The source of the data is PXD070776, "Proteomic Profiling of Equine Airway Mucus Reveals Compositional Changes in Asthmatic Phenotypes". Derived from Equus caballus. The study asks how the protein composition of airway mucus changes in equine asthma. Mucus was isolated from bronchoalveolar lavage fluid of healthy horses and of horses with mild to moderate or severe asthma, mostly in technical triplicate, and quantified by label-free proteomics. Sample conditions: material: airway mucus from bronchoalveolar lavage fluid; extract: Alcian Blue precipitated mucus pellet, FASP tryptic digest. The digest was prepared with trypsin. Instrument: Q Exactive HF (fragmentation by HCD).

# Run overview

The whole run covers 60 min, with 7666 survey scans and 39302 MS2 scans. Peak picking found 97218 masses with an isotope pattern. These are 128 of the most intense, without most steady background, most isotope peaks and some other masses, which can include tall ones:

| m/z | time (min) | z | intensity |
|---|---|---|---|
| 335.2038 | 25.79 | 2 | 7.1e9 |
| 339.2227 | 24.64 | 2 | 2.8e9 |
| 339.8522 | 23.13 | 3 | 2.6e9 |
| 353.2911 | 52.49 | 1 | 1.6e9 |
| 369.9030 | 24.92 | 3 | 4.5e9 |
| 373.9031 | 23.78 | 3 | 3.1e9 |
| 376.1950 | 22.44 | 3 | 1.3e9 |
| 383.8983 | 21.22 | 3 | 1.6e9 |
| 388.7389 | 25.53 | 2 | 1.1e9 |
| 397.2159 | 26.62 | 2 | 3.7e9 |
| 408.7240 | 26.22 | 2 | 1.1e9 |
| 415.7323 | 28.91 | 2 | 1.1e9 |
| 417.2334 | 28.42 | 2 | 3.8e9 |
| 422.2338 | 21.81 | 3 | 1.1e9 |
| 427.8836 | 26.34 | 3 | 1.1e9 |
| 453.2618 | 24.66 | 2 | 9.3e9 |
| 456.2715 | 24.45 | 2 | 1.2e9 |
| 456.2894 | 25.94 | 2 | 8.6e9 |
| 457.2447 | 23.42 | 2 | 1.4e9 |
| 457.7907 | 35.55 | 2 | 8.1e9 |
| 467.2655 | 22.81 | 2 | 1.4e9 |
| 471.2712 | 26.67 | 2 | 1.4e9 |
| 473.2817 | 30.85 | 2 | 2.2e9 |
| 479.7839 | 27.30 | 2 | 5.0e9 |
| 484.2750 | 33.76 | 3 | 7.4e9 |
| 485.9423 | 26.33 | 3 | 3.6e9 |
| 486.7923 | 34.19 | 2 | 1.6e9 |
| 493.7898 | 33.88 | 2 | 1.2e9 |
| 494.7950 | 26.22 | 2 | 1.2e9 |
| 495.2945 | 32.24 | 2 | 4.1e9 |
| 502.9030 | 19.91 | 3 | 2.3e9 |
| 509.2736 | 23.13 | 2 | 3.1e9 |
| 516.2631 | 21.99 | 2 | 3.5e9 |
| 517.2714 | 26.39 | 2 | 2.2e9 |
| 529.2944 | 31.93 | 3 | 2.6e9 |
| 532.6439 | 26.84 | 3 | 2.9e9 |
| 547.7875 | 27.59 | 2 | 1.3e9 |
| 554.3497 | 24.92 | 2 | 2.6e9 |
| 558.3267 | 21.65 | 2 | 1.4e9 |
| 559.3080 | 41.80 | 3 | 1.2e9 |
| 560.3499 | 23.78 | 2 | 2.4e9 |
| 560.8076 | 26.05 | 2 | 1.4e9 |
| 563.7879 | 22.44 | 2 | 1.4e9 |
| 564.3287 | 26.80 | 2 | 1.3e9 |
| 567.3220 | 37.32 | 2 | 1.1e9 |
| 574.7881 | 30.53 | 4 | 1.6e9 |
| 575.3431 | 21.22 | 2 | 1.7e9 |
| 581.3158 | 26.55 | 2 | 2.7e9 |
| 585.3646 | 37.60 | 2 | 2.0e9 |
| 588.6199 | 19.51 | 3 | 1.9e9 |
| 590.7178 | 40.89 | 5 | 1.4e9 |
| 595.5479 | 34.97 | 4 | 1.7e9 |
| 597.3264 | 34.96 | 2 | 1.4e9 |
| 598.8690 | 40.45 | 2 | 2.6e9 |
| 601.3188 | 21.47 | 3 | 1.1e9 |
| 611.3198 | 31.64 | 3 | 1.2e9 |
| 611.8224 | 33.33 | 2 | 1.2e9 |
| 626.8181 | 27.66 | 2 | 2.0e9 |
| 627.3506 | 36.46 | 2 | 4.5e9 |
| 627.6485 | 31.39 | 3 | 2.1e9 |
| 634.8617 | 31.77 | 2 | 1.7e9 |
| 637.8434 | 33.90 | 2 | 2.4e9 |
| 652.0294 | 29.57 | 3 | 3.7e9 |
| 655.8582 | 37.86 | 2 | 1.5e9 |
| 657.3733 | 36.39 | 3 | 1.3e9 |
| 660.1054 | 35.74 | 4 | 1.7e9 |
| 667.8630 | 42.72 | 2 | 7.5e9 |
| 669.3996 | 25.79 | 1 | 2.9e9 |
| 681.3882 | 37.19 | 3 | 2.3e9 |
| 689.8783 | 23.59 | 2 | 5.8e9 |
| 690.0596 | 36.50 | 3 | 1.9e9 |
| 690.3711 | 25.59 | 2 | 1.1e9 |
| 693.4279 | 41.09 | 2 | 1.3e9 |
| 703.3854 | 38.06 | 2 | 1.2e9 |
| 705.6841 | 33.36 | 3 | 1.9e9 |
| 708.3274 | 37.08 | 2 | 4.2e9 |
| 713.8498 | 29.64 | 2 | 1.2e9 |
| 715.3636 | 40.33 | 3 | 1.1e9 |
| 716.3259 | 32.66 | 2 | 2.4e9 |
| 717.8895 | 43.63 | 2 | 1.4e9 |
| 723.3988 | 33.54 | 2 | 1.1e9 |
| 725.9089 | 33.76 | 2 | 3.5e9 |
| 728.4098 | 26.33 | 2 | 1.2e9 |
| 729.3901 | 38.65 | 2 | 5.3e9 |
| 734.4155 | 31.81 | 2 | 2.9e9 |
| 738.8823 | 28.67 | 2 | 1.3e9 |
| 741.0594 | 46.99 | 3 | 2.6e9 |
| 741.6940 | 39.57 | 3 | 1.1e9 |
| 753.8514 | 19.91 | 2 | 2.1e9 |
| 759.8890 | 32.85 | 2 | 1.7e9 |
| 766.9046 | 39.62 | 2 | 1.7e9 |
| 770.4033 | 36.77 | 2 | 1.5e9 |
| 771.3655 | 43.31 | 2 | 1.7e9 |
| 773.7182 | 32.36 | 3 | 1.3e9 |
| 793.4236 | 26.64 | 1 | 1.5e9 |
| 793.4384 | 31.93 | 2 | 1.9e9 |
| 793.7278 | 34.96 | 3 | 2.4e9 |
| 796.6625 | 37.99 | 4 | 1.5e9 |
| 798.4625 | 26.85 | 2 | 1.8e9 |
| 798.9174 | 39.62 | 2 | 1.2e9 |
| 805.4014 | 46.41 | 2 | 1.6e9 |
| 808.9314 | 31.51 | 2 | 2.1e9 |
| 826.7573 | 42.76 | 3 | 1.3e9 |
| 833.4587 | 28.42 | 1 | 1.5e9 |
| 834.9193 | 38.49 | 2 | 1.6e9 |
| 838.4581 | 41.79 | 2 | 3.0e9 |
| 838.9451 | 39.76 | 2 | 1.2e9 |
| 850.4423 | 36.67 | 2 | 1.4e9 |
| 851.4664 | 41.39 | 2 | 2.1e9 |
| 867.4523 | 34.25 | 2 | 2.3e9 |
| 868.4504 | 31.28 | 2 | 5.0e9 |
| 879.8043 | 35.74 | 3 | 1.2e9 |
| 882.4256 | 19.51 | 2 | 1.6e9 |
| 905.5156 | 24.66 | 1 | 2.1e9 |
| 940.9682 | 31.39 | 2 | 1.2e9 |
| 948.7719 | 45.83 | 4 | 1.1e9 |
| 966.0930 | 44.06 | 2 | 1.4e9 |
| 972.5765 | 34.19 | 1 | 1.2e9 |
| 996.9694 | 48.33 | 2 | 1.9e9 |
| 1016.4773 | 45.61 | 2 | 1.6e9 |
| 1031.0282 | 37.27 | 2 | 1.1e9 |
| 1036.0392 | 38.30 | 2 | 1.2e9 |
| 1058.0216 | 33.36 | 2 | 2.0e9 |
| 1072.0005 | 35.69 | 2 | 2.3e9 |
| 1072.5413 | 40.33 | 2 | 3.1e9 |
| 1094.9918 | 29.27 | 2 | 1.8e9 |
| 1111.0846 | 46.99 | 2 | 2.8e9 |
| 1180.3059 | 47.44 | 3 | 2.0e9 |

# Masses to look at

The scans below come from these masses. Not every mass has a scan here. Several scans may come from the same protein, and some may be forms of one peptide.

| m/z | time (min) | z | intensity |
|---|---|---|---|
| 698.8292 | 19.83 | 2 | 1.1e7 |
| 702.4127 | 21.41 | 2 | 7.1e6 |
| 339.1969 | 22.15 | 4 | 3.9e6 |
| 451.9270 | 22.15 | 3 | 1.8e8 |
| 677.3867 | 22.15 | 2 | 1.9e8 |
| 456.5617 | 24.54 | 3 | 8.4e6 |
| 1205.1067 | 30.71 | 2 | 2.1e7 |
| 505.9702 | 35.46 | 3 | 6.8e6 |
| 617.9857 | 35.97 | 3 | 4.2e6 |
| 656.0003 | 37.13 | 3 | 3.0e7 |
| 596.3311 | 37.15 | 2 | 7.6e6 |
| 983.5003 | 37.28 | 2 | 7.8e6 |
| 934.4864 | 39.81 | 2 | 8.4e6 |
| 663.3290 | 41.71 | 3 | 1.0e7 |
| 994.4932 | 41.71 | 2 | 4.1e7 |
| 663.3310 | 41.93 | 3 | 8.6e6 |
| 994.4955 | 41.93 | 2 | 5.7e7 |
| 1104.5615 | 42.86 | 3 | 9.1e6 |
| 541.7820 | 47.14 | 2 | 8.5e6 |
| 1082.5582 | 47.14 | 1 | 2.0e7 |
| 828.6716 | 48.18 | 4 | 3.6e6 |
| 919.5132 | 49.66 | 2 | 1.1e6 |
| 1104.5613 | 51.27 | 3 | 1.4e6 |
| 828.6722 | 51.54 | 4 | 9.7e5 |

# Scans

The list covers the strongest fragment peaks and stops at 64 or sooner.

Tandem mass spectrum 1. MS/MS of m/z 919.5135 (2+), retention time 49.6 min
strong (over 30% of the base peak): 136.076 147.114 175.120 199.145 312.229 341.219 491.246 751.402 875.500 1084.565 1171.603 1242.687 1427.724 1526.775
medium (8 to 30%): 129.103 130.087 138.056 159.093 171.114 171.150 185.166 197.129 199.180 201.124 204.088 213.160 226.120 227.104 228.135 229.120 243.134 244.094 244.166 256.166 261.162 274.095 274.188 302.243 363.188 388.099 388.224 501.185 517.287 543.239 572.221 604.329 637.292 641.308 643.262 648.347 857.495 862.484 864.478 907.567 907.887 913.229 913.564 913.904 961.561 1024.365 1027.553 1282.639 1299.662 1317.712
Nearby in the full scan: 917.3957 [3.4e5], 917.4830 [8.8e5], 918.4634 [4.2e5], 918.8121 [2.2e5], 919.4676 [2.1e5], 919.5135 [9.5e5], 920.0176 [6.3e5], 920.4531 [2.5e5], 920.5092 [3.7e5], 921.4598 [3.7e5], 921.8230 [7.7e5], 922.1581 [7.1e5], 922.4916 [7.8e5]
Candidate: VVLVGAQSGYLFIQTDK
ID confidence: very high, 99%
From: Complement C3 (C3, A0A9L0RG95)
Peak annotations:
| m/z | ion |
|---|---|
| 147.114 | y1 |
| 363.188 | y3 |
| 491.246 | y4 |
| 604.329 | y5 |
| 751.402 | y6 |
| 864.478 | y7 |
| 1027.553 | y8 |
| 1084.565 | y9 |
| 1171.603 | y10 |
| 1299.662 | y11 |
| 1427.724 | y13 |
| 1526.775 | y14 |
| 199.145 | b2 |
| 312.229 | b3 |
| 129.103 | y1-H2O |
| 130.087 | y1-NH3 |
| 1282.639 | y11-NH3 |
| 171.150 | a2 |
| 185.166 | int(VL-CO) |
| 213.160 | int(VL) |
| 228.135 | int(VGA) |
| 261.162 | int(LF) |
| 341.219 | int(LVGA) |
| 136.076 | Y immonium |

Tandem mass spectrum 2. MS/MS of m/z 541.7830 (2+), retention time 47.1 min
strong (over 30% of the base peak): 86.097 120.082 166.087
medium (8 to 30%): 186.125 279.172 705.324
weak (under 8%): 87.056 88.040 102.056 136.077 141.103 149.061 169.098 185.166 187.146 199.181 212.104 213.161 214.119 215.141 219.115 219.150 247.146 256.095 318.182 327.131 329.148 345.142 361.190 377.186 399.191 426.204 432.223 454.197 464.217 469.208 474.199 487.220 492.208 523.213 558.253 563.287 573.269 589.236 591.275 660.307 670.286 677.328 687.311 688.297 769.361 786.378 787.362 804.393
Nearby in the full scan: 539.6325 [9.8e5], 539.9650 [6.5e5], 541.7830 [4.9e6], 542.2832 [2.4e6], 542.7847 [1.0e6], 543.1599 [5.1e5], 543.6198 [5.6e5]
Candidate: NVDGTAFVIF
ID confidence: very high, 99%
From: Complement C3 (C3, A0A9L0RG95)
Peak annotations:
| m/z | ion |
|---|---|
| 166.087 | y1 |
| 279.172 | y2 |
| 214.119 | b2 |
| 329.148 | b3 |
| 487.220 | b5 |
| 558.253 | b6 |
| 705.324 | b7 |
| 804.393 | b8 |
| 469.208 | b5-H2O |
| 687.311 | b7-H2O |
| 688.297 | b7-NH3 |
| 786.378 | b8-H2O |
| 787.362 | b8-NH3 |
| 87.056 | a1 |
| 186.125 | a2 |
| 677.328 | a7 |
| 185.166 | int(VI-CO) |
| 213.161 | int(VI) |
| 219.115 | int(AF) |
| 219.150 | int(FV-CO) |
| 247.146 | int(FV) |
| 318.182 | int(AFV) |
| 345.142 | int(DGTA) |
| 377.186 | int(GTAF) |
| 86.097 | L/I immonium |
| 88.040 | D immonium |
| 120.082 | F immonium |

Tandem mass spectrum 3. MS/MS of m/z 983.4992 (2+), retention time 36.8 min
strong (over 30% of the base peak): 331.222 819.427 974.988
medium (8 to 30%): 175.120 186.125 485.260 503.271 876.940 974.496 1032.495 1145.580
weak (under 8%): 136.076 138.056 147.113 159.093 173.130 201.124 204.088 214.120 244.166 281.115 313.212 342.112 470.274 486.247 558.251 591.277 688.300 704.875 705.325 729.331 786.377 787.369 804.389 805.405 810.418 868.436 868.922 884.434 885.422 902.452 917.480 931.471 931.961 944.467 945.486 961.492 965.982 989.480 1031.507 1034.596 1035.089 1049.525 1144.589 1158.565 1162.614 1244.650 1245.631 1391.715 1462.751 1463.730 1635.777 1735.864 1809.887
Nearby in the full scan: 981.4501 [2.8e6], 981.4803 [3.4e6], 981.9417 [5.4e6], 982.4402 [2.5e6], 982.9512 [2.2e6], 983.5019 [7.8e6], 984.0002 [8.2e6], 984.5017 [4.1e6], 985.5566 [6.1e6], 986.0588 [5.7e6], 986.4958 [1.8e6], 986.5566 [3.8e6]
Compared with scan 2, this peptide measures about 883.43 Da heavier. Shared peaks include that scan's b2, b6, b7 and b8. Shifted by that mass: scan 2's y1 to 1049.525 (y9 here), y2 to 1162.614 (y10 here).
Candidate: NVDGTAFVIFGVQDGDRR
ID confidence: very high, 99%
From: Complement C3 (C3, A0A9L0RG95)
Peak annotations:
| m/z | ion |
|---|---|
| 175.120 | y1 |
| 331.222 | y2 |
| 503.271 | y4 |
| 902.452 | y8 |
| 1049.525 | y9 |
| 1162.614 | y10 |
| 704.875 | y12^2 |
| 819.427 | y15^2 |
| 876.940 | y16^2 |
| 214.120 | b2 |
| 558.251 | b6 |
| 705.325 | b7 |
| 804.389 | b8 |
| 917.480 | b9 |
| 1463.730 | b14 |
| 1635.777 | b16 |
| 313.212 | y2-H2O |
| 485.260 | y4-H2O |
| 486.247 | y4-NH3 |
| 729.331 | y6-NH3 |
| 884.434 | y8-H2O |
| 885.422 | y8-NH3 |
| 1031.507 | y9-H2O |
| 1032.495 | y9-NH3 |
| 1144.589 | y10-H2O |
| 1145.580 | y10-NH3 |
| 1244.650 | y11-NH3 |
| 1391.715 | y12-NH3 |
| 1462.751 | y13-NH3 |
| 810.418 | y15-H2O^2 |
| 1735.864 | y16-NH3 |
| 868.436 | y16-NH3^2 |
| 688.300 | b7-NH3 |
| 786.377 | b8-H2O |
| 787.369 | b8-NH3 |
| 186.125 | a2 |
| 974.496 | precursor-H2O^2 |
| 974.988 | precursor-NH3^2 |

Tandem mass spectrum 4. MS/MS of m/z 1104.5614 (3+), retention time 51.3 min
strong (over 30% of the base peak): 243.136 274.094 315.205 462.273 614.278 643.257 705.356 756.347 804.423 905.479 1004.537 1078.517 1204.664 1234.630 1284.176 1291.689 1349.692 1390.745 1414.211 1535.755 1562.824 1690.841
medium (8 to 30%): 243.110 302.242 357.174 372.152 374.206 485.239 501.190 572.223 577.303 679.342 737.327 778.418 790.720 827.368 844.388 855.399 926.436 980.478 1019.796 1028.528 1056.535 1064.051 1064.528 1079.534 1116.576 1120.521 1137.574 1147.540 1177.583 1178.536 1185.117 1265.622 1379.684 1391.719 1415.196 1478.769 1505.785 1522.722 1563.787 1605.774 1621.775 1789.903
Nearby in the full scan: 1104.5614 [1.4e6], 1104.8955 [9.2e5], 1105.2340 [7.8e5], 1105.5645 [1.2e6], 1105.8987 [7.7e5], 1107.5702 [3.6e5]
Candidate: LENQEMVVLEAHEVQGDVSVTVTVQDFPAK
ID confidence: very high, 99%
From: Complement C3 (C3, A0A9L0RG95)
Peak annotations:
| m/z | ion |
|---|---|
| 315.205 | y3 |
| 462.273 | y4 |
| 577.303 | y5 |
| 705.356 | y6 |
| 804.423 | y7 |
| 905.479 | y8 |
| 1004.537 | y9 |
| 1204.664 | y11 |
| 1291.689 | y12 |
| 1390.745 | y13 |
| 1505.785 | y14 |
| 1562.824 | y15 |
| 1690.841 | y16 |
| 1789.903 | y17 |
| 1028.528 | y19^2 |
| 1064.051 | y20^2 |
| 1185.117 | y22^2 |
| 1234.630 | y23^2 |
| 1284.176 | y24^2 |
| 1349.692 | y25^2 |
| 1414.211 | y26^2 |
| 243.136 | b2 |
| 357.174 | b3 |
| 485.239 | b4 |
| 614.278 | b5 |
| 844.388 | b7 |
| 1056.535 | b9 |
| 1522.722 | b13 |
| 1621.775 | b14 |
| 827.368 | b7-NH3 |
| 926.436 | b8-NH3 |
| 243.110 | int(NQ) |
| 372.152 | int(ENQ) |

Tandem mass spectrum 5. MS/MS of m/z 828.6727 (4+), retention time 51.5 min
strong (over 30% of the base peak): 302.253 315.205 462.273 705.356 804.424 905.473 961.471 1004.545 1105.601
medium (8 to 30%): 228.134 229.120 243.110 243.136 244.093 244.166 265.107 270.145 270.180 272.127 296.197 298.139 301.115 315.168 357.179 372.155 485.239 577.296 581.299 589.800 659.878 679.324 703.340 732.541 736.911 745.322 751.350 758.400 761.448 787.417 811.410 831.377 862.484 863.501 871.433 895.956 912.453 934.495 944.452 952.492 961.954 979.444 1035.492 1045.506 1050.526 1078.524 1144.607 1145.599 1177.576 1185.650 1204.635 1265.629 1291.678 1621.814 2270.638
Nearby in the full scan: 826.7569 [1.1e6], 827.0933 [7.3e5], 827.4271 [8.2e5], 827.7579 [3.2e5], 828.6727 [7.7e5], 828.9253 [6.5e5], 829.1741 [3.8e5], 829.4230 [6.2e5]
Same neutral mass as scan 4, at another charge and at about the same time. The peaks in common include scan 4's y3, y4, y5, y6, y7, y8, y9 and y12.
Candidate: LENQEMVVLEAHEVQGDVSVTVTVQDFPAK
ID confidence: very high, 99%
From: Complement C3 (C3, A0A9L0RG95)
Peak annotations:
| m/z | ion |
|---|---|
| 315.205 | y3 |
| 462.273 | y4 |
| 577.296 | y5 |
| 705.356 | y6 |
| 804.424 | y7 |
| 905.473 | y8 |
| 1004.545 | y9 |
| 1105.601 | y10 |
| 1204.635 | y11 |
| 1291.678 | y12 |
| 243.136 | b2 |
| 357.179 | b3 |
| 485.239 | b4 |
| 745.322 | b6 |
| 1621.814 | b14 |
| 811.410 | b14^2 |
| 1045.506 | b19-H2O^2 |
| 228.134 | int(VQ) |
| 229.120 | int(EV) |
| 243.110 | int(NQ) |
| 244.093 | int(EN) |
| 272.127 | int(GDV) |
| 301.115 | int(QGD) |
| 372.155 | int(ENQ) |

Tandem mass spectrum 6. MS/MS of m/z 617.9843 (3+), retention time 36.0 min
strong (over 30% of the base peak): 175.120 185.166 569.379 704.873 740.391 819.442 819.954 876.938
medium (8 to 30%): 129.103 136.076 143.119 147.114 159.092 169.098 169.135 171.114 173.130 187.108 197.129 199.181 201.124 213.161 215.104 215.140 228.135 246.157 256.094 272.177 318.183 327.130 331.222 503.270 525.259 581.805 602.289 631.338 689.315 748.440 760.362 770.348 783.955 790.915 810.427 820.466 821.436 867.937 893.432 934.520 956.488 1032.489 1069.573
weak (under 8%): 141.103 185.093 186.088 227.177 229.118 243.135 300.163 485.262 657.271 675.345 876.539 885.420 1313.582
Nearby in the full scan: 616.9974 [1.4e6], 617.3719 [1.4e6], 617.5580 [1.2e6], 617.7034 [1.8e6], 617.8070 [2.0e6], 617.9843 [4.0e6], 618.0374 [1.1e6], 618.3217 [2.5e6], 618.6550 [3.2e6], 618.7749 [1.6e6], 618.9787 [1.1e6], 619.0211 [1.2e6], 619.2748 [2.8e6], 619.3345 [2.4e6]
Relative to scan 3, this peptide measures about 114.05 Da lighter. The peaks in common include scan 3's y1, y2, y4, y12^2 and y16^2.
Candidate: VDGTAFVIFGVQDGDRR
ID confidence: very high, 99%
From: Complement C3 (C3, A0A9L0RG95)
Peak annotations:
| m/z | ion |
|---|---|
| 175.120 | y1 |
| 331.222 | y2 |
| 503.270 | y4 |
| 525.259 | y9^2 |
| 581.805 | y10^2 |
| 631.338 | y11^2 |
| 704.873 | y12^2 |
| 740.391 | y13^2 |
| 790.915 | y14^2 |
| 876.938 | y16^2 |
| 215.104 | b2 |
| 485.262 | y4-H2O |
| 243.135 | y4-H2O^2 |
| 885.420 | y8-NH3 |
| 1032.489 | y9-NH3 |
| 810.427 | y15-H2O^2 |
| 867.937 | y16-H2O^2 |
| 187.108 | a2 |
| 318.183 | int(AFV) |

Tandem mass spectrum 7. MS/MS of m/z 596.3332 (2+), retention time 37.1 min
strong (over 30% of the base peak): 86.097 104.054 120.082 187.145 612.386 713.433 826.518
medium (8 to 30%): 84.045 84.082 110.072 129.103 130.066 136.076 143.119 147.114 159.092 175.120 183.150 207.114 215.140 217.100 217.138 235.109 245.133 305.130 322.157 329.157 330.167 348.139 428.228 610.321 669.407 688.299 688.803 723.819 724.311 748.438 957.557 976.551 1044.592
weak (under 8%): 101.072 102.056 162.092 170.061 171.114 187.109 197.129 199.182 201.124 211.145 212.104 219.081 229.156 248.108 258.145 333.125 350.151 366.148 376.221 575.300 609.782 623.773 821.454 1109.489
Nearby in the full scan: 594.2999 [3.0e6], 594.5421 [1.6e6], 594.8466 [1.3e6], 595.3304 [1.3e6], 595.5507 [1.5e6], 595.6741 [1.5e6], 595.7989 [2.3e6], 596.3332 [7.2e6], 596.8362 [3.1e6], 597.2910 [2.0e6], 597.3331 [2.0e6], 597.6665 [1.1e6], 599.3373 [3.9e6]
Candidate: FSMITPNILR
ID confidence: very high, 99%
From: Complement C3 (C3, A0A9L0RG95)
Peak annotations:
| m/z | ion |
|---|---|
| 175.120 | y1 |
| 612.386 | y5 |
| 713.433 | y6 |
| 826.518 | y7 |
| 957.557 | y8 |
| 1044.592 | y9 |
| 235.109 | b2 |
| 366.148 | b3 |
| 217.100 | b2-H2O |
| 348.139 | b3-H2O |
| 207.114 | a2 |
| 187.145 | int(IT-CO) |
| 197.129 | int(IT-H2O) |
| 212.104 | int(PN) |
| 215.140 | int(IT) |
| 217.138 | int(MI-CO) |
| 219.081 | int(SM) |
| 245.133 | int(MI) |
| 86.097 | L/I immonium |
| 104.054 | M immonium |
| 120.082 | F immonium |

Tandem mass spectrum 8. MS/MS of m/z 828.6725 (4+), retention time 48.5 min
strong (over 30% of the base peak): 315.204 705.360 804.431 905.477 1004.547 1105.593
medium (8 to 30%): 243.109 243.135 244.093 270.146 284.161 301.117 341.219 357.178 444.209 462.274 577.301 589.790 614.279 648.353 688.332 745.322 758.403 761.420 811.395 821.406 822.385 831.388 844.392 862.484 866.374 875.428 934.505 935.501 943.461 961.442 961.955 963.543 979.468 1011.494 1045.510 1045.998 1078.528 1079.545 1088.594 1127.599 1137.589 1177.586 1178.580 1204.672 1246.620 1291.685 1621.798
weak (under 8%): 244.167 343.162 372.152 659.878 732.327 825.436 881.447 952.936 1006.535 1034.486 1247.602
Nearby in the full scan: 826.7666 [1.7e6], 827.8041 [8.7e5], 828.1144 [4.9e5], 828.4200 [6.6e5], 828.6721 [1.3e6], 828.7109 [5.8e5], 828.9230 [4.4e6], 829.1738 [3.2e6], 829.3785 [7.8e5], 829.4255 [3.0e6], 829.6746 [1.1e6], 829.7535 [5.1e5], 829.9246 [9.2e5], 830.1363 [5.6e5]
Same precursor as scan 5, but 3 min earlier. The peaks in common include scan 5's y4, y5, y6, y7, y8, y9, y10 and y12.
Candidate: LENQEMVVLEAHEVQGDVSVTVTVQDFPAK
ID confidence: very high, 99%
From: Complement C3 (C3, A0A9L0RG95)
Peak annotations:
| m/z | ion |
|---|---|
| 315.204 | y3 |
| 462.274 | y4 |
| 577.301 | y5 |
| 705.360 | y6 |
| 804.431 | y7 |
| 905.477 | y8 |
| 1004.547 | y9 |
| 1105.593 | y10 |
| 1204.672 | y11 |
| 1291.685 | y12 |
| 243.135 | b2 |
| 357.178 | b3 |
| 614.279 | b5 |
| 745.322 | b6 |
| 844.392 | b7 |
| 943.461 | b8 |
| 1621.798 | b14 |
| 811.395 | b14^2 |
| 875.428 | b15^2 |
| 688.332 | y6-NH3 |
| 952.936 | b17-NH3^2 |
| 1045.510 | b19-H2O^2 |
| 1045.998 | b19-NH3^2 |
| 243.109 | int(NQ) |
| 244.093 | int(EN) |
| 301.117 | int(QGD) |
| 343.162 | int(VQD) |
| 372.152 | int(ENQ) |
| 444.209 | int(TVQD) |

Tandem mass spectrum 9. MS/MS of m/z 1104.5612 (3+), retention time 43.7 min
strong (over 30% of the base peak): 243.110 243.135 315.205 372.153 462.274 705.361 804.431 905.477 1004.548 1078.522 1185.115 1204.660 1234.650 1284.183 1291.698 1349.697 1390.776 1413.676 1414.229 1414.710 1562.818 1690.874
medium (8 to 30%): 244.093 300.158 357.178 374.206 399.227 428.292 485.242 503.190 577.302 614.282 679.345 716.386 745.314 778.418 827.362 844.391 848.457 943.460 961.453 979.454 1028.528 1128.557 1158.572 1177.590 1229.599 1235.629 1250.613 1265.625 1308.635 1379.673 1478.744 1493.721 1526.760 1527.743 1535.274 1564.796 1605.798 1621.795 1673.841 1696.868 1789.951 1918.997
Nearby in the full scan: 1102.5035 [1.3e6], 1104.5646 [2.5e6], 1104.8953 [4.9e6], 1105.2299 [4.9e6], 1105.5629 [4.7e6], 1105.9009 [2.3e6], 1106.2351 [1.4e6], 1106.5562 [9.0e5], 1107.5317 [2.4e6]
The same neutral mass as scan 5, in a different charge state, but 8 min earlier. Recurring here: that scan's y4, y5, y6, y7, y8, y9, y11 and y12.
Candidate: LENQEMVVLEAHEVQGDVSVTVTVQDFPAK
ID confidence: very high, 99%
From: Complement C3 (C3, A0A9L0RG95)
Peak annotations:
| m/z | ion |
|---|---|
| 315.205 | y3 |
| 462.274 | y4 |
| 577.302 | y5 |
| 705.361 | y6 |
| 804.431 | y7 |
| 905.477 | y8 |
| 1004.548 | y9 |
| 1204.660 | y11 |
| 1291.698 | y12 |
| 1390.776 | y13 |
| 1562.818 | y15 |
| 1690.874 | y16 |
| 1789.951 | y17 |
| 1918.997 | y18 |
| 1028.528 | y19^2 |
| 1128.557 | y21^2 |
| 1185.115 | y22^2 |
| 1234.650 | y23^2 |
| 1284.183 | y24^2 |
| 1349.697 | y25^2 |
| 1414.229 | y26^2 |
| 1535.274 | y28^2 |
| 243.135 | b2 |
| 357.178 | b3 |
| 485.242 | b4 |
| 614.282 | b5 |
| 844.391 | b7 |
| 943.460 | b8 |
| 1621.795 | b14 |
| 961.453 | b17^2 |
| 1673.841 | y16-NH3 |
| 1526.760 | y28-NH3^2 |
| 827.362 | b7-NH3 |
| 243.110 | int(NQ) |
| 244.093 | int(EN) |
| 372.153 | int(ENQ) |

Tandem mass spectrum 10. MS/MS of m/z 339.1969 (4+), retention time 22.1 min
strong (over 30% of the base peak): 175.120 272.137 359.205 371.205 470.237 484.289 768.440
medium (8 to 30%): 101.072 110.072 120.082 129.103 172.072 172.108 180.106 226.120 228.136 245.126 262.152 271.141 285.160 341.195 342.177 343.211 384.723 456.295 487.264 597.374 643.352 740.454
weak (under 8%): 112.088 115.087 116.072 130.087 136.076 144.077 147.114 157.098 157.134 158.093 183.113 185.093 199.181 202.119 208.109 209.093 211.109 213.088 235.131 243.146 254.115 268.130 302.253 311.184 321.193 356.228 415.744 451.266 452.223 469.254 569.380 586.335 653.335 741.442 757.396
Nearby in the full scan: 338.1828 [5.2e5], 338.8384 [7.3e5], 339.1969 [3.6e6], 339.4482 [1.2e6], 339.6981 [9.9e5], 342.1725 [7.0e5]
Candidate: RDVLLNGVQPSR
ID confidence: very high, 99%
From: Complement C3 (C3, A0A9L0RG95)
Peak annotations:
| m/z | ion |
|---|---|
| 175.120 | y1 |
| 262.152 | y2 |
| 359.205 | y3 |
| 180.106 | y3^2 |
| 487.264 | y4 |
| 586.335 | y5 |
| 643.352 | y6 |
| 757.396 | y7 |
| 272.137 | b2 |
| 371.205 | b3 |
| 484.289 | b4 |
| 597.374 | b5 |
| 768.440 | b7 |
| 384.723 | b7^2 |
| 158.093 | y1-NH3 |
| 245.126 | y2-NH3 |
| 341.195 | y3-H2O |
| 342.177 | y3-NH3 |
| 469.254 | y4-H2O |
| 470.237 | y4-NH3 |
| 235.131 | y4-H2O^2 |
| 285.160 | y5-NH3^2 |
| 343.211 | a3 |
| 456.295 | a4 |
| 569.380 | a5 |
| 129.103 | int(GV-CO) |
| 144.077 | int(NG-CO) |
| 157.098 | int(GV) |
| 172.072 | int(NG) |
| 185.093 | int(PS) |
| 226.120 | int(QP) |
| 228.136 | int(LN) |
| 271.141 | int(NGV) |
| 101.072 | Q immonium |
| 112.088 | R-NH3 immonium |

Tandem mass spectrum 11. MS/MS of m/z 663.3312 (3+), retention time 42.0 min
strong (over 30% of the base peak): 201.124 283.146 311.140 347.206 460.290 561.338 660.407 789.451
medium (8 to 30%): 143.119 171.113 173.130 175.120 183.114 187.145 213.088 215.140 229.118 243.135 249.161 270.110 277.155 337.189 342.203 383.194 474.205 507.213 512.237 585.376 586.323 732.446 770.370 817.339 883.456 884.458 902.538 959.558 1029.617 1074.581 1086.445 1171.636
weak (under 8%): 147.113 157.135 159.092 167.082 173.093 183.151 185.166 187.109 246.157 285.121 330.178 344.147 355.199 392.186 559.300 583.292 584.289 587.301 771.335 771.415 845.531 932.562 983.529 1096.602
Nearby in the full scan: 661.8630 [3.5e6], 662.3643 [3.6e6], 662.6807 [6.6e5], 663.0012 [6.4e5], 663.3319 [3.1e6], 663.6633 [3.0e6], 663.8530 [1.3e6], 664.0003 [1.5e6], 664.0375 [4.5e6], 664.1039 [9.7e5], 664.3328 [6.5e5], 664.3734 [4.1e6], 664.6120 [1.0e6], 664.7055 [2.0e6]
Candidate: FYYIDDPN(deam)GLEVTITAR
ID confidence: very high, 99%
From: Complement C3 (C3, A0A9L0RG95)
Peak annotations:
| m/z | ion |
|---|---|
| 175.120 | y1 |
| 246.157 | y2 |
| 347.206 | y3 |
| 460.290 | y4 |
| 561.338 | y5 |
| 660.407 | y6 |
| 789.451 | y7 |
| 902.538 | y8 |
| 959.558 | y9 |
| 1074.581 | y10 |
| 1171.636 | y11 |
| 586.323 | y11^2 |
| 311.140 | b2 |
| 474.205 | b3 |
| 817.339 | b6 |
| 1086.445 | b9 |
| 330.178 | y3-NH3 |
| 283.146 | a2 |
| 143.119 | int(GL-CO) |
| 171.113 | int(GL) |
| 173.093 | int(TA) |
| 173.130 | int(VT-CO) |
| 183.114 | int(VT-H2O) |
| 187.145 | int(TI-CO) |
| 201.124 | int(VT) |
| 213.088 | int(DP) |
| 215.140 | int(TI) |
| 229.118 | int(ID) |
| 243.135 | int(LE) |
| 249.161 | int(YI-CO) |
| 270.110 | int(PN(deam)G) |
| 277.155 | int(YI) |
| 342.203 | int(LEV) |
| 344.147 | int(IDD) |
| 383.194 | int(PN(deam)GL) |
| 392.186 | int(YID) |
| 507.213 | int(YIDD) |
| 512.237 | int(PN(deam)GLE) |

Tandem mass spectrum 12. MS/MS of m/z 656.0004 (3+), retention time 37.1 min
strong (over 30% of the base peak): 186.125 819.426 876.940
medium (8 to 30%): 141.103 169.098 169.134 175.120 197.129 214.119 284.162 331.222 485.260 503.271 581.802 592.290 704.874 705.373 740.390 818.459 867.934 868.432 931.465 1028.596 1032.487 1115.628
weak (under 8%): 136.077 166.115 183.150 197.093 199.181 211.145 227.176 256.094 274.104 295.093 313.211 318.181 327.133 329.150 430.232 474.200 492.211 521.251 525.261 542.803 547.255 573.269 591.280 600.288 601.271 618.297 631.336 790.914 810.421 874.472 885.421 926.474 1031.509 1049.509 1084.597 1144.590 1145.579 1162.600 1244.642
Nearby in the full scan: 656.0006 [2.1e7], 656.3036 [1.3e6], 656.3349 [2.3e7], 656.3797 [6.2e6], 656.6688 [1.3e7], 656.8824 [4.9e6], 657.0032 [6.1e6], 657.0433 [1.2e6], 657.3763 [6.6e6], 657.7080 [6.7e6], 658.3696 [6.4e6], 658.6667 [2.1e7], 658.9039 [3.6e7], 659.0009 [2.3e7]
Same neutral mass as scan 3, in a different charge state and at about the same time. Recurring here: scan 3's y1, y2, y4, y9, y10, y12^2, y15^2 and y16^2.
Candidate: NVDGTAFVIFGVQDGDRR
ID confidence: very high, 99%
From: Complement C3 (C3, A0A9L0RG95)
Peak annotations:
| m/z | ion |
|---|---|
| 175.120 | y1 |
| 331.222 | y2 |
| 166.115 | y2^2 |
| 503.271 | y4 |
| 618.297 | y5 |
| 1049.509 | y9 |
| 525.261 | y9^2 |
| 1162.600 | y10 |
| 581.802 | y10^2 |
| 631.336 | y11^2 |
| 704.874 | y12^2 |
| 740.390 | y13^2 |
| 790.914 | y14^2 |
| 819.426 | y15^2 |
| 876.940 | y16^2 |
| 926.474 | y17^2 |
| 214.119 | b2 |
| 329.150 | b3 |
| 313.211 | y2-H2O |
| 485.260 | y4-H2O |
| 600.288 | y5-H2O |
| 601.271 | y5-NH3 |
| 885.421 | y8-NH3 |
| 1031.509 | y9-H2O |
| 1032.487 | y9-NH3 |
| 1144.590 | y10-H2O |
| 1145.579 | y10-NH3 |
| 1244.642 | y11-NH3 |
| 810.421 | y15-H2O^2 |
| 867.934 | y16-H2O^2 |
| 868.432 | y16-NH3^2 |
| 197.093 | b2-NH3 |
| 186.125 | a2 |
| 256.094 | int(DGT-H2O) |
| 274.104 | int(DGT) |
| 318.181 | int(AFV) |
| 705.373 | y12^2 13C |

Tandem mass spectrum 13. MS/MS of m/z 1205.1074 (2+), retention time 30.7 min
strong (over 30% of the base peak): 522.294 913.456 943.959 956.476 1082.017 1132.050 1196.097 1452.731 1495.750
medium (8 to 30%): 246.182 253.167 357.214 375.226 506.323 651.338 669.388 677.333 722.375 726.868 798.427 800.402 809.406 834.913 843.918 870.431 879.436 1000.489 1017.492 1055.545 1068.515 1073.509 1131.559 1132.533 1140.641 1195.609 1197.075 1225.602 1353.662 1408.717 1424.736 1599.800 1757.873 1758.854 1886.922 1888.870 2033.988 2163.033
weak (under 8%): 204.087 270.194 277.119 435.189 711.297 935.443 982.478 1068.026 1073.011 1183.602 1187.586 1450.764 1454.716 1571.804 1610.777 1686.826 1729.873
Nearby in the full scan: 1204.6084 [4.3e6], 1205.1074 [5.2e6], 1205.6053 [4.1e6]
Candidate: IRVHYEDSPQQVFSAEFEVK via the M+1 peak
ID confidence: very high, 99%
From: Complement C3 (C3, A0A9L0RG95)
Peak annotations:
| m/z | ion |
|---|---|
| 246.182 | y2 |
| 375.226 | y3 |
| 522.294 | y4 |
| 651.338 | y5 |
| 722.375 | y6 |
| 809.406 | y7 |
| 956.476 | y8 |
| 1055.545 | y9 |
| 1183.602 | y10 |
| 1408.717 | y12 |
| 1495.750 | y13 |
| 1610.777 | y14 |
| 270.194 | b2 |
| 506.323 | b4 |
| 669.388 | b5 |
| 798.427 | b6 |
| 913.456 | b7 |
| 1000.489 | b8 |
| 1225.602 | b10 |
| 1353.662 | b11 |
| 677.333 | b11^2 |
| 1452.731 | b12 |
| 726.868 | b12^2 |
| 1599.800 | b13 |
| 800.402 | b13^2 |
| 1686.826 | b14 |
| 843.918 | b14^2 |
| 1757.873 | b15 |
| 879.436 | b15^2 |
| 1886.922 | b16 |
| 943.959 | b16^2 |
| 2033.988 | b17 |
| 1017.492 | b17^2 |
| 2163.033 | b18 |
| 1082.017 | b18^2 |
| 1131.559 | b19^2 |
| 357.214 | y3-H2O |
| 253.167 | b2-NH3 |
| 982.478 | b8-H2O |
| 834.913 | b14-H2O^2 |
| 870.431 | b15-H2O^2 |
| 935.443 | b16-NH3^2 |
| 1073.011 | b18-H2O^2 |
| 1073.509 | b18-NH3^2 |
| 1424.736 | a12 |
| 1571.804 | a13 |
| 1729.873 | a15 |
| 1196.097 | precursor-NH3^2 |
| 277.119 | int(EF) |
| 435.189 | int(FSAE) |

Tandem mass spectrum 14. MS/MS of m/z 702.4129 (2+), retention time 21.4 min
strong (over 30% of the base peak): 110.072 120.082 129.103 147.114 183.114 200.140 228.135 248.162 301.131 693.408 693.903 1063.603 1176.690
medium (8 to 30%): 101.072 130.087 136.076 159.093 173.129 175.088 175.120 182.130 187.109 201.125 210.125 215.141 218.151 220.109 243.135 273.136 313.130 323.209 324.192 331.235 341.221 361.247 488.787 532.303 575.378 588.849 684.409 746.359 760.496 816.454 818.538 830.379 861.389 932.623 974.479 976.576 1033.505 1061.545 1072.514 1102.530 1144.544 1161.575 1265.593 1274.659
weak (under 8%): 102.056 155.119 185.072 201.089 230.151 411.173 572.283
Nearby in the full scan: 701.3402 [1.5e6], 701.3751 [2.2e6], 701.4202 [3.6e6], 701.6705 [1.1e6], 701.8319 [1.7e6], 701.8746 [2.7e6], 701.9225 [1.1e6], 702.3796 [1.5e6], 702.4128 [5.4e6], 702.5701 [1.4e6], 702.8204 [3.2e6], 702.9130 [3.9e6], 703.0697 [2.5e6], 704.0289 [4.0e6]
Candidate: QVLSSEK(cam)TILTK
ID confidence: moderate, 75%
From: Complement C3 (C3, A0A9L0RG95), if the peptide is right
Peak annotations:
| m/z | ion |
|---|---|
| 147.114 | y1 |
| 248.162 | y2 |
| 361.247 | y3 |
| 575.378 | y5 |
| 760.496 | y6 |
| 976.576 | y8 |
| 488.787 | y8^2 |
| 1063.603 | y9 |
| 532.303 | y9^2 |
| 1176.690 | y10 |
| 588.849 | y10^2 |
| 228.135 | b2 |
| 341.221 | b3 |
| 129.103 | y1-H2O |
| 130.087 | y1-NH3 |
| 230.151 | y2-H2O |
| 210.125 | b2-H2O |
| 323.209 | b3-H2O |
| 324.192 | b3-NH3 |
| 101.072 | a1 |
| 200.140 | a2 |
| 693.408 | precursor-H2O^2 |
| 693.903 | precursor-NH3^2 |
| 173.129 | int(LS-CO) |
| 183.114 | int(LS-H2O) |
| 201.125 | int(LS) |
| 215.141 | int(TI) |
| 102.056 | E immonium |

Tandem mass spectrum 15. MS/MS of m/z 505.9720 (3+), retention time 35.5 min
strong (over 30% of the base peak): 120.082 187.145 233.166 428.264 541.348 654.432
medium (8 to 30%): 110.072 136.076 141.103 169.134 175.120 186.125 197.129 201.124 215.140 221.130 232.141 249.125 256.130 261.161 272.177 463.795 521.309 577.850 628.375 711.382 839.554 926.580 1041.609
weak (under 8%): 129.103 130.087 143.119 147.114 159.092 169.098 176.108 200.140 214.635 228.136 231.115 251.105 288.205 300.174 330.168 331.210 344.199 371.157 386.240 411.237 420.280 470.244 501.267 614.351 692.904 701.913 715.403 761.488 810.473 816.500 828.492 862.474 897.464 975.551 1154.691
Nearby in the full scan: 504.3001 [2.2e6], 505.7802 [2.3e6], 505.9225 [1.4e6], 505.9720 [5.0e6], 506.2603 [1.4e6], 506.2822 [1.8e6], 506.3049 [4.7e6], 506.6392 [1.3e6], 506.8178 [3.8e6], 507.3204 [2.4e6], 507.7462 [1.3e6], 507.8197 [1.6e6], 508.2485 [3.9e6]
Candidate: IFTLDSK(cam)LLPVGR
ID confidence: high, 90%
From: Complement C3 (C3, A0A9L0RG95)
Peak annotations:
| m/z | ion |
|---|---|
| 175.120 | y1 |
| 232.141 | y2 |
| 331.210 | y3 |
| 428.264 | y4 |
| 214.635 | y4^2 |
| 541.348 | y5 |
| 654.432 | y6 |
| 839.554 | y7 |
| 420.280 | y7^2 |
| 926.580 | y8 |
| 463.795 | y8^2 |
| 1041.609 | y9 |
| 521.309 | y9^2 |
| 1154.691 | y10 |
| 577.850 | y10^2 |
| 628.375 | y11^2 |
| 701.913 | y12^2 |
| 261.161 | b2 |
| 862.474 | b7 |
| 975.551 | b8 |
| 411.237 | y4-NH3 |
| 692.904 | y12-H2O^2 |
| 344.199 | b3-H2O |
| 233.166 | a2 |
| 169.134 | int(PV-CO) |
| 187.145 | int(TL-CO) |
| 197.129 | int(PV) |
| 215.140 | int(TL) |
| 221.130 | int(FT-CO) |
| 231.115 | int(FT-H2O) |
| 249.125 | int(FT) |
| 330.168 | int(TLD) |
| 386.240 | int(SK(cam)L) |
| 501.267 | int(LDSK(cam)) |
| 120.082 | F immonium |

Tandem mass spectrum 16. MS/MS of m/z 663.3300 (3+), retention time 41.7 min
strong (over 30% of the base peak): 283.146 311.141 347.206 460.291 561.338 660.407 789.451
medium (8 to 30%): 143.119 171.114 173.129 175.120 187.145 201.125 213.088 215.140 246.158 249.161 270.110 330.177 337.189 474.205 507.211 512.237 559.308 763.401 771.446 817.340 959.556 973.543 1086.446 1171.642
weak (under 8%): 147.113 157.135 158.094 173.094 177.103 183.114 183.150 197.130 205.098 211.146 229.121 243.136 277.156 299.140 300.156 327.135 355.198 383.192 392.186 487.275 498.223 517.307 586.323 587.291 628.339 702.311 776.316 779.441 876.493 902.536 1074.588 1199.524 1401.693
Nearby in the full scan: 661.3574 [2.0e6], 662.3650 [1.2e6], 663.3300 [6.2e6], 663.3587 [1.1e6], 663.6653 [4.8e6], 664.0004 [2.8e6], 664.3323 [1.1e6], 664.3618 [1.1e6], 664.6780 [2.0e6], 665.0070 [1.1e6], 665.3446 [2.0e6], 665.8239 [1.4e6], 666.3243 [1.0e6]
The same precursor as scan 11 and at about the same time. Recurring here: scan 11's y5, y6, y7, y8, y9, y10, y11 and y11^2.
Candidate: FYYIDDPN(deam)GLEVTITAR
ID confidence: very high, 99%
From: Complement C3 (C3, A0A9L0RG95)
Peak annotations:
| m/z | ion |
|---|---|
| 175.120 | y1 |
| 246.158 | y2 |
| 347.206 | y3 |
| 460.291 | y4 |
| 561.338 | y5 |
| 660.407 | y6 |
| 789.451 | y7 |
| 902.536 | y8 |
| 959.556 | y9 |
| 1074.588 | y10 |
| 1171.642 | y11 |
| 586.323 | y11^2 |
| 1401.693 | y13 |
| 311.141 | b2 |
| 474.205 | b3 |
| 587.291 | b4 |
| 702.311 | b5 |
| 817.340 | b6 |
| 1086.446 | b9 |
| 1199.524 | b10 |
| 158.094 | y1-NH3 |
| 330.177 | y3-NH3 |
| 771.446 | y7-H2O |
| 283.146 | a2 |
| 143.119 | int(GL-CO) |
| 171.114 | int(GL) |
| 173.094 | int(TA) |
| 173.129 | int(VT-CO) |
| 183.114 | int(VT-H2O) |
| 187.145 | int(TI-CO) |
| 197.130 | int(TI-H2O) |
| 201.125 | int(VT) |
| 213.088 | int(DP) |
| 215.140 | int(TI) |
| 229.121 | int(ID) |
| 243.136 | int(LE) |
| 249.161 | int(YI-CO) |
| 270.110 | int(PN(deam)G) |
| 277.156 | int(YI) |
| 299.140 | int(YY-CO) |
| 300.156 | int(GLE) |
| 327.135 | int(YY) |
| 383.192 | int(PN(deam)GL) |
| 392.186 | int(YID) |
| 507.211 | int(YIDD) |
| 512.237 | int(PN(deam)GLE) |

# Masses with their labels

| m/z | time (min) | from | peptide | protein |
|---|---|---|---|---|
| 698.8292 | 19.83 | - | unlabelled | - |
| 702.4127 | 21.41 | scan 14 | QVLSSEK(cam)TILTK (uncertain) | Complement C3 (A0A9L0RG95), if the peptide is right |
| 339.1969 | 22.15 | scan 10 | RDVLLNGVQPSR | Complement C3 (A0A9L0RG95) |
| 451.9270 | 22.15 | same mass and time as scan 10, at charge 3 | RDVLLNGVQPSR | Complement C3 (A0A9L0RG95) |
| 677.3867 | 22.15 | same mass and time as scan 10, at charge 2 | RDVLLNGVQPSR | Complement C3 (A0A9L0RG95) |
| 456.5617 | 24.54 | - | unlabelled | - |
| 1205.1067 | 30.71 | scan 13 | IRVHYEDSPQQVFSAEFEVK via the M+1 peak | Complement C3 (A0A9L0RG95) |
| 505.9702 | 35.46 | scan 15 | IFTLDSK(cam)LLPVGR | Complement C3 (A0A9L0RG95) |
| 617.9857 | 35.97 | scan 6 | VDGTAFVIFGVQDGDRR | Complement C3 (A0A9L0RG95) |
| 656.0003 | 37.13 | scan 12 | NVDGTAFVIFGVQDGDRR | Complement C3 (A0A9L0RG95) |
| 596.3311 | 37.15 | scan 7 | FSMITPNILR | Complement C3 (A0A9L0RG95) |
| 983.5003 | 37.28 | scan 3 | NVDGTAFVIFGVQDGDRR | Complement C3 (A0A9L0RG95) |
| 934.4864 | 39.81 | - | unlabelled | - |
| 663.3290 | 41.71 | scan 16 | FYYIDDPN(deam)GLEVTITAR | Complement C3 (A0A9L0RG95) |
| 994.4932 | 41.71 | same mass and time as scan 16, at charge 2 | FYYIDDPN(deam)GLEVTITAR | Complement C3 (A0A9L0RG95) |
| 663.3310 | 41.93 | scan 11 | FYYIDDPN(deam)GLEVTITAR | Complement C3 (A0A9L0RG95) |
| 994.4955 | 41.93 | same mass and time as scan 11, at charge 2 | FYYIDDPN(deam)GLEVTITAR | Complement C3 (A0A9L0RG95) |
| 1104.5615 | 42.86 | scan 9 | LENQEMVVLEAHEVQGDVSVTVTVQDFPAK | Complement C3 (A0A9L0RG95) |
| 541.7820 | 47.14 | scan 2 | NVDGTAFVIF | Complement C3 (A0A9L0RG95) |
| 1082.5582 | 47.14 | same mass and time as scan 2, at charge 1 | NVDGTAFVIF | Complement C3 (A0A9L0RG95) |
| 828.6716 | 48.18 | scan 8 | LENQEMVVLEAHEVQGDVSVTVTVQDFPAK | Complement C3 (A0A9L0RG95) |
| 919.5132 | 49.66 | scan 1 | VVLVGAQSGYLFIQTDK | Complement C3 (A0A9L0RG95) |
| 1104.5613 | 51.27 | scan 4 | LENQEMVVLEAHEVQGDVSVTVTVQDFPAK | Complement C3 (A0A9L0RG95) |
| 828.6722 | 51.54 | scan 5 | LENQEMVVLEAHEVQGDVSVTVTVQDFPAK | Complement C3 (A0A9L0RG95) |

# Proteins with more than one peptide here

- Scans 1, 2, 3, 4, 5, 6, 7, 8, 9, 10, 11, 12, 13, 15 and 16: 10 peptides of Complement C3 (C3, A0A9L0RG95). These scans cover residues 100-139, 193-209, 222-234, 279-298, 315-331, 337-354 and 377-388 of its 1736 residues. Scan 14 may belong here too.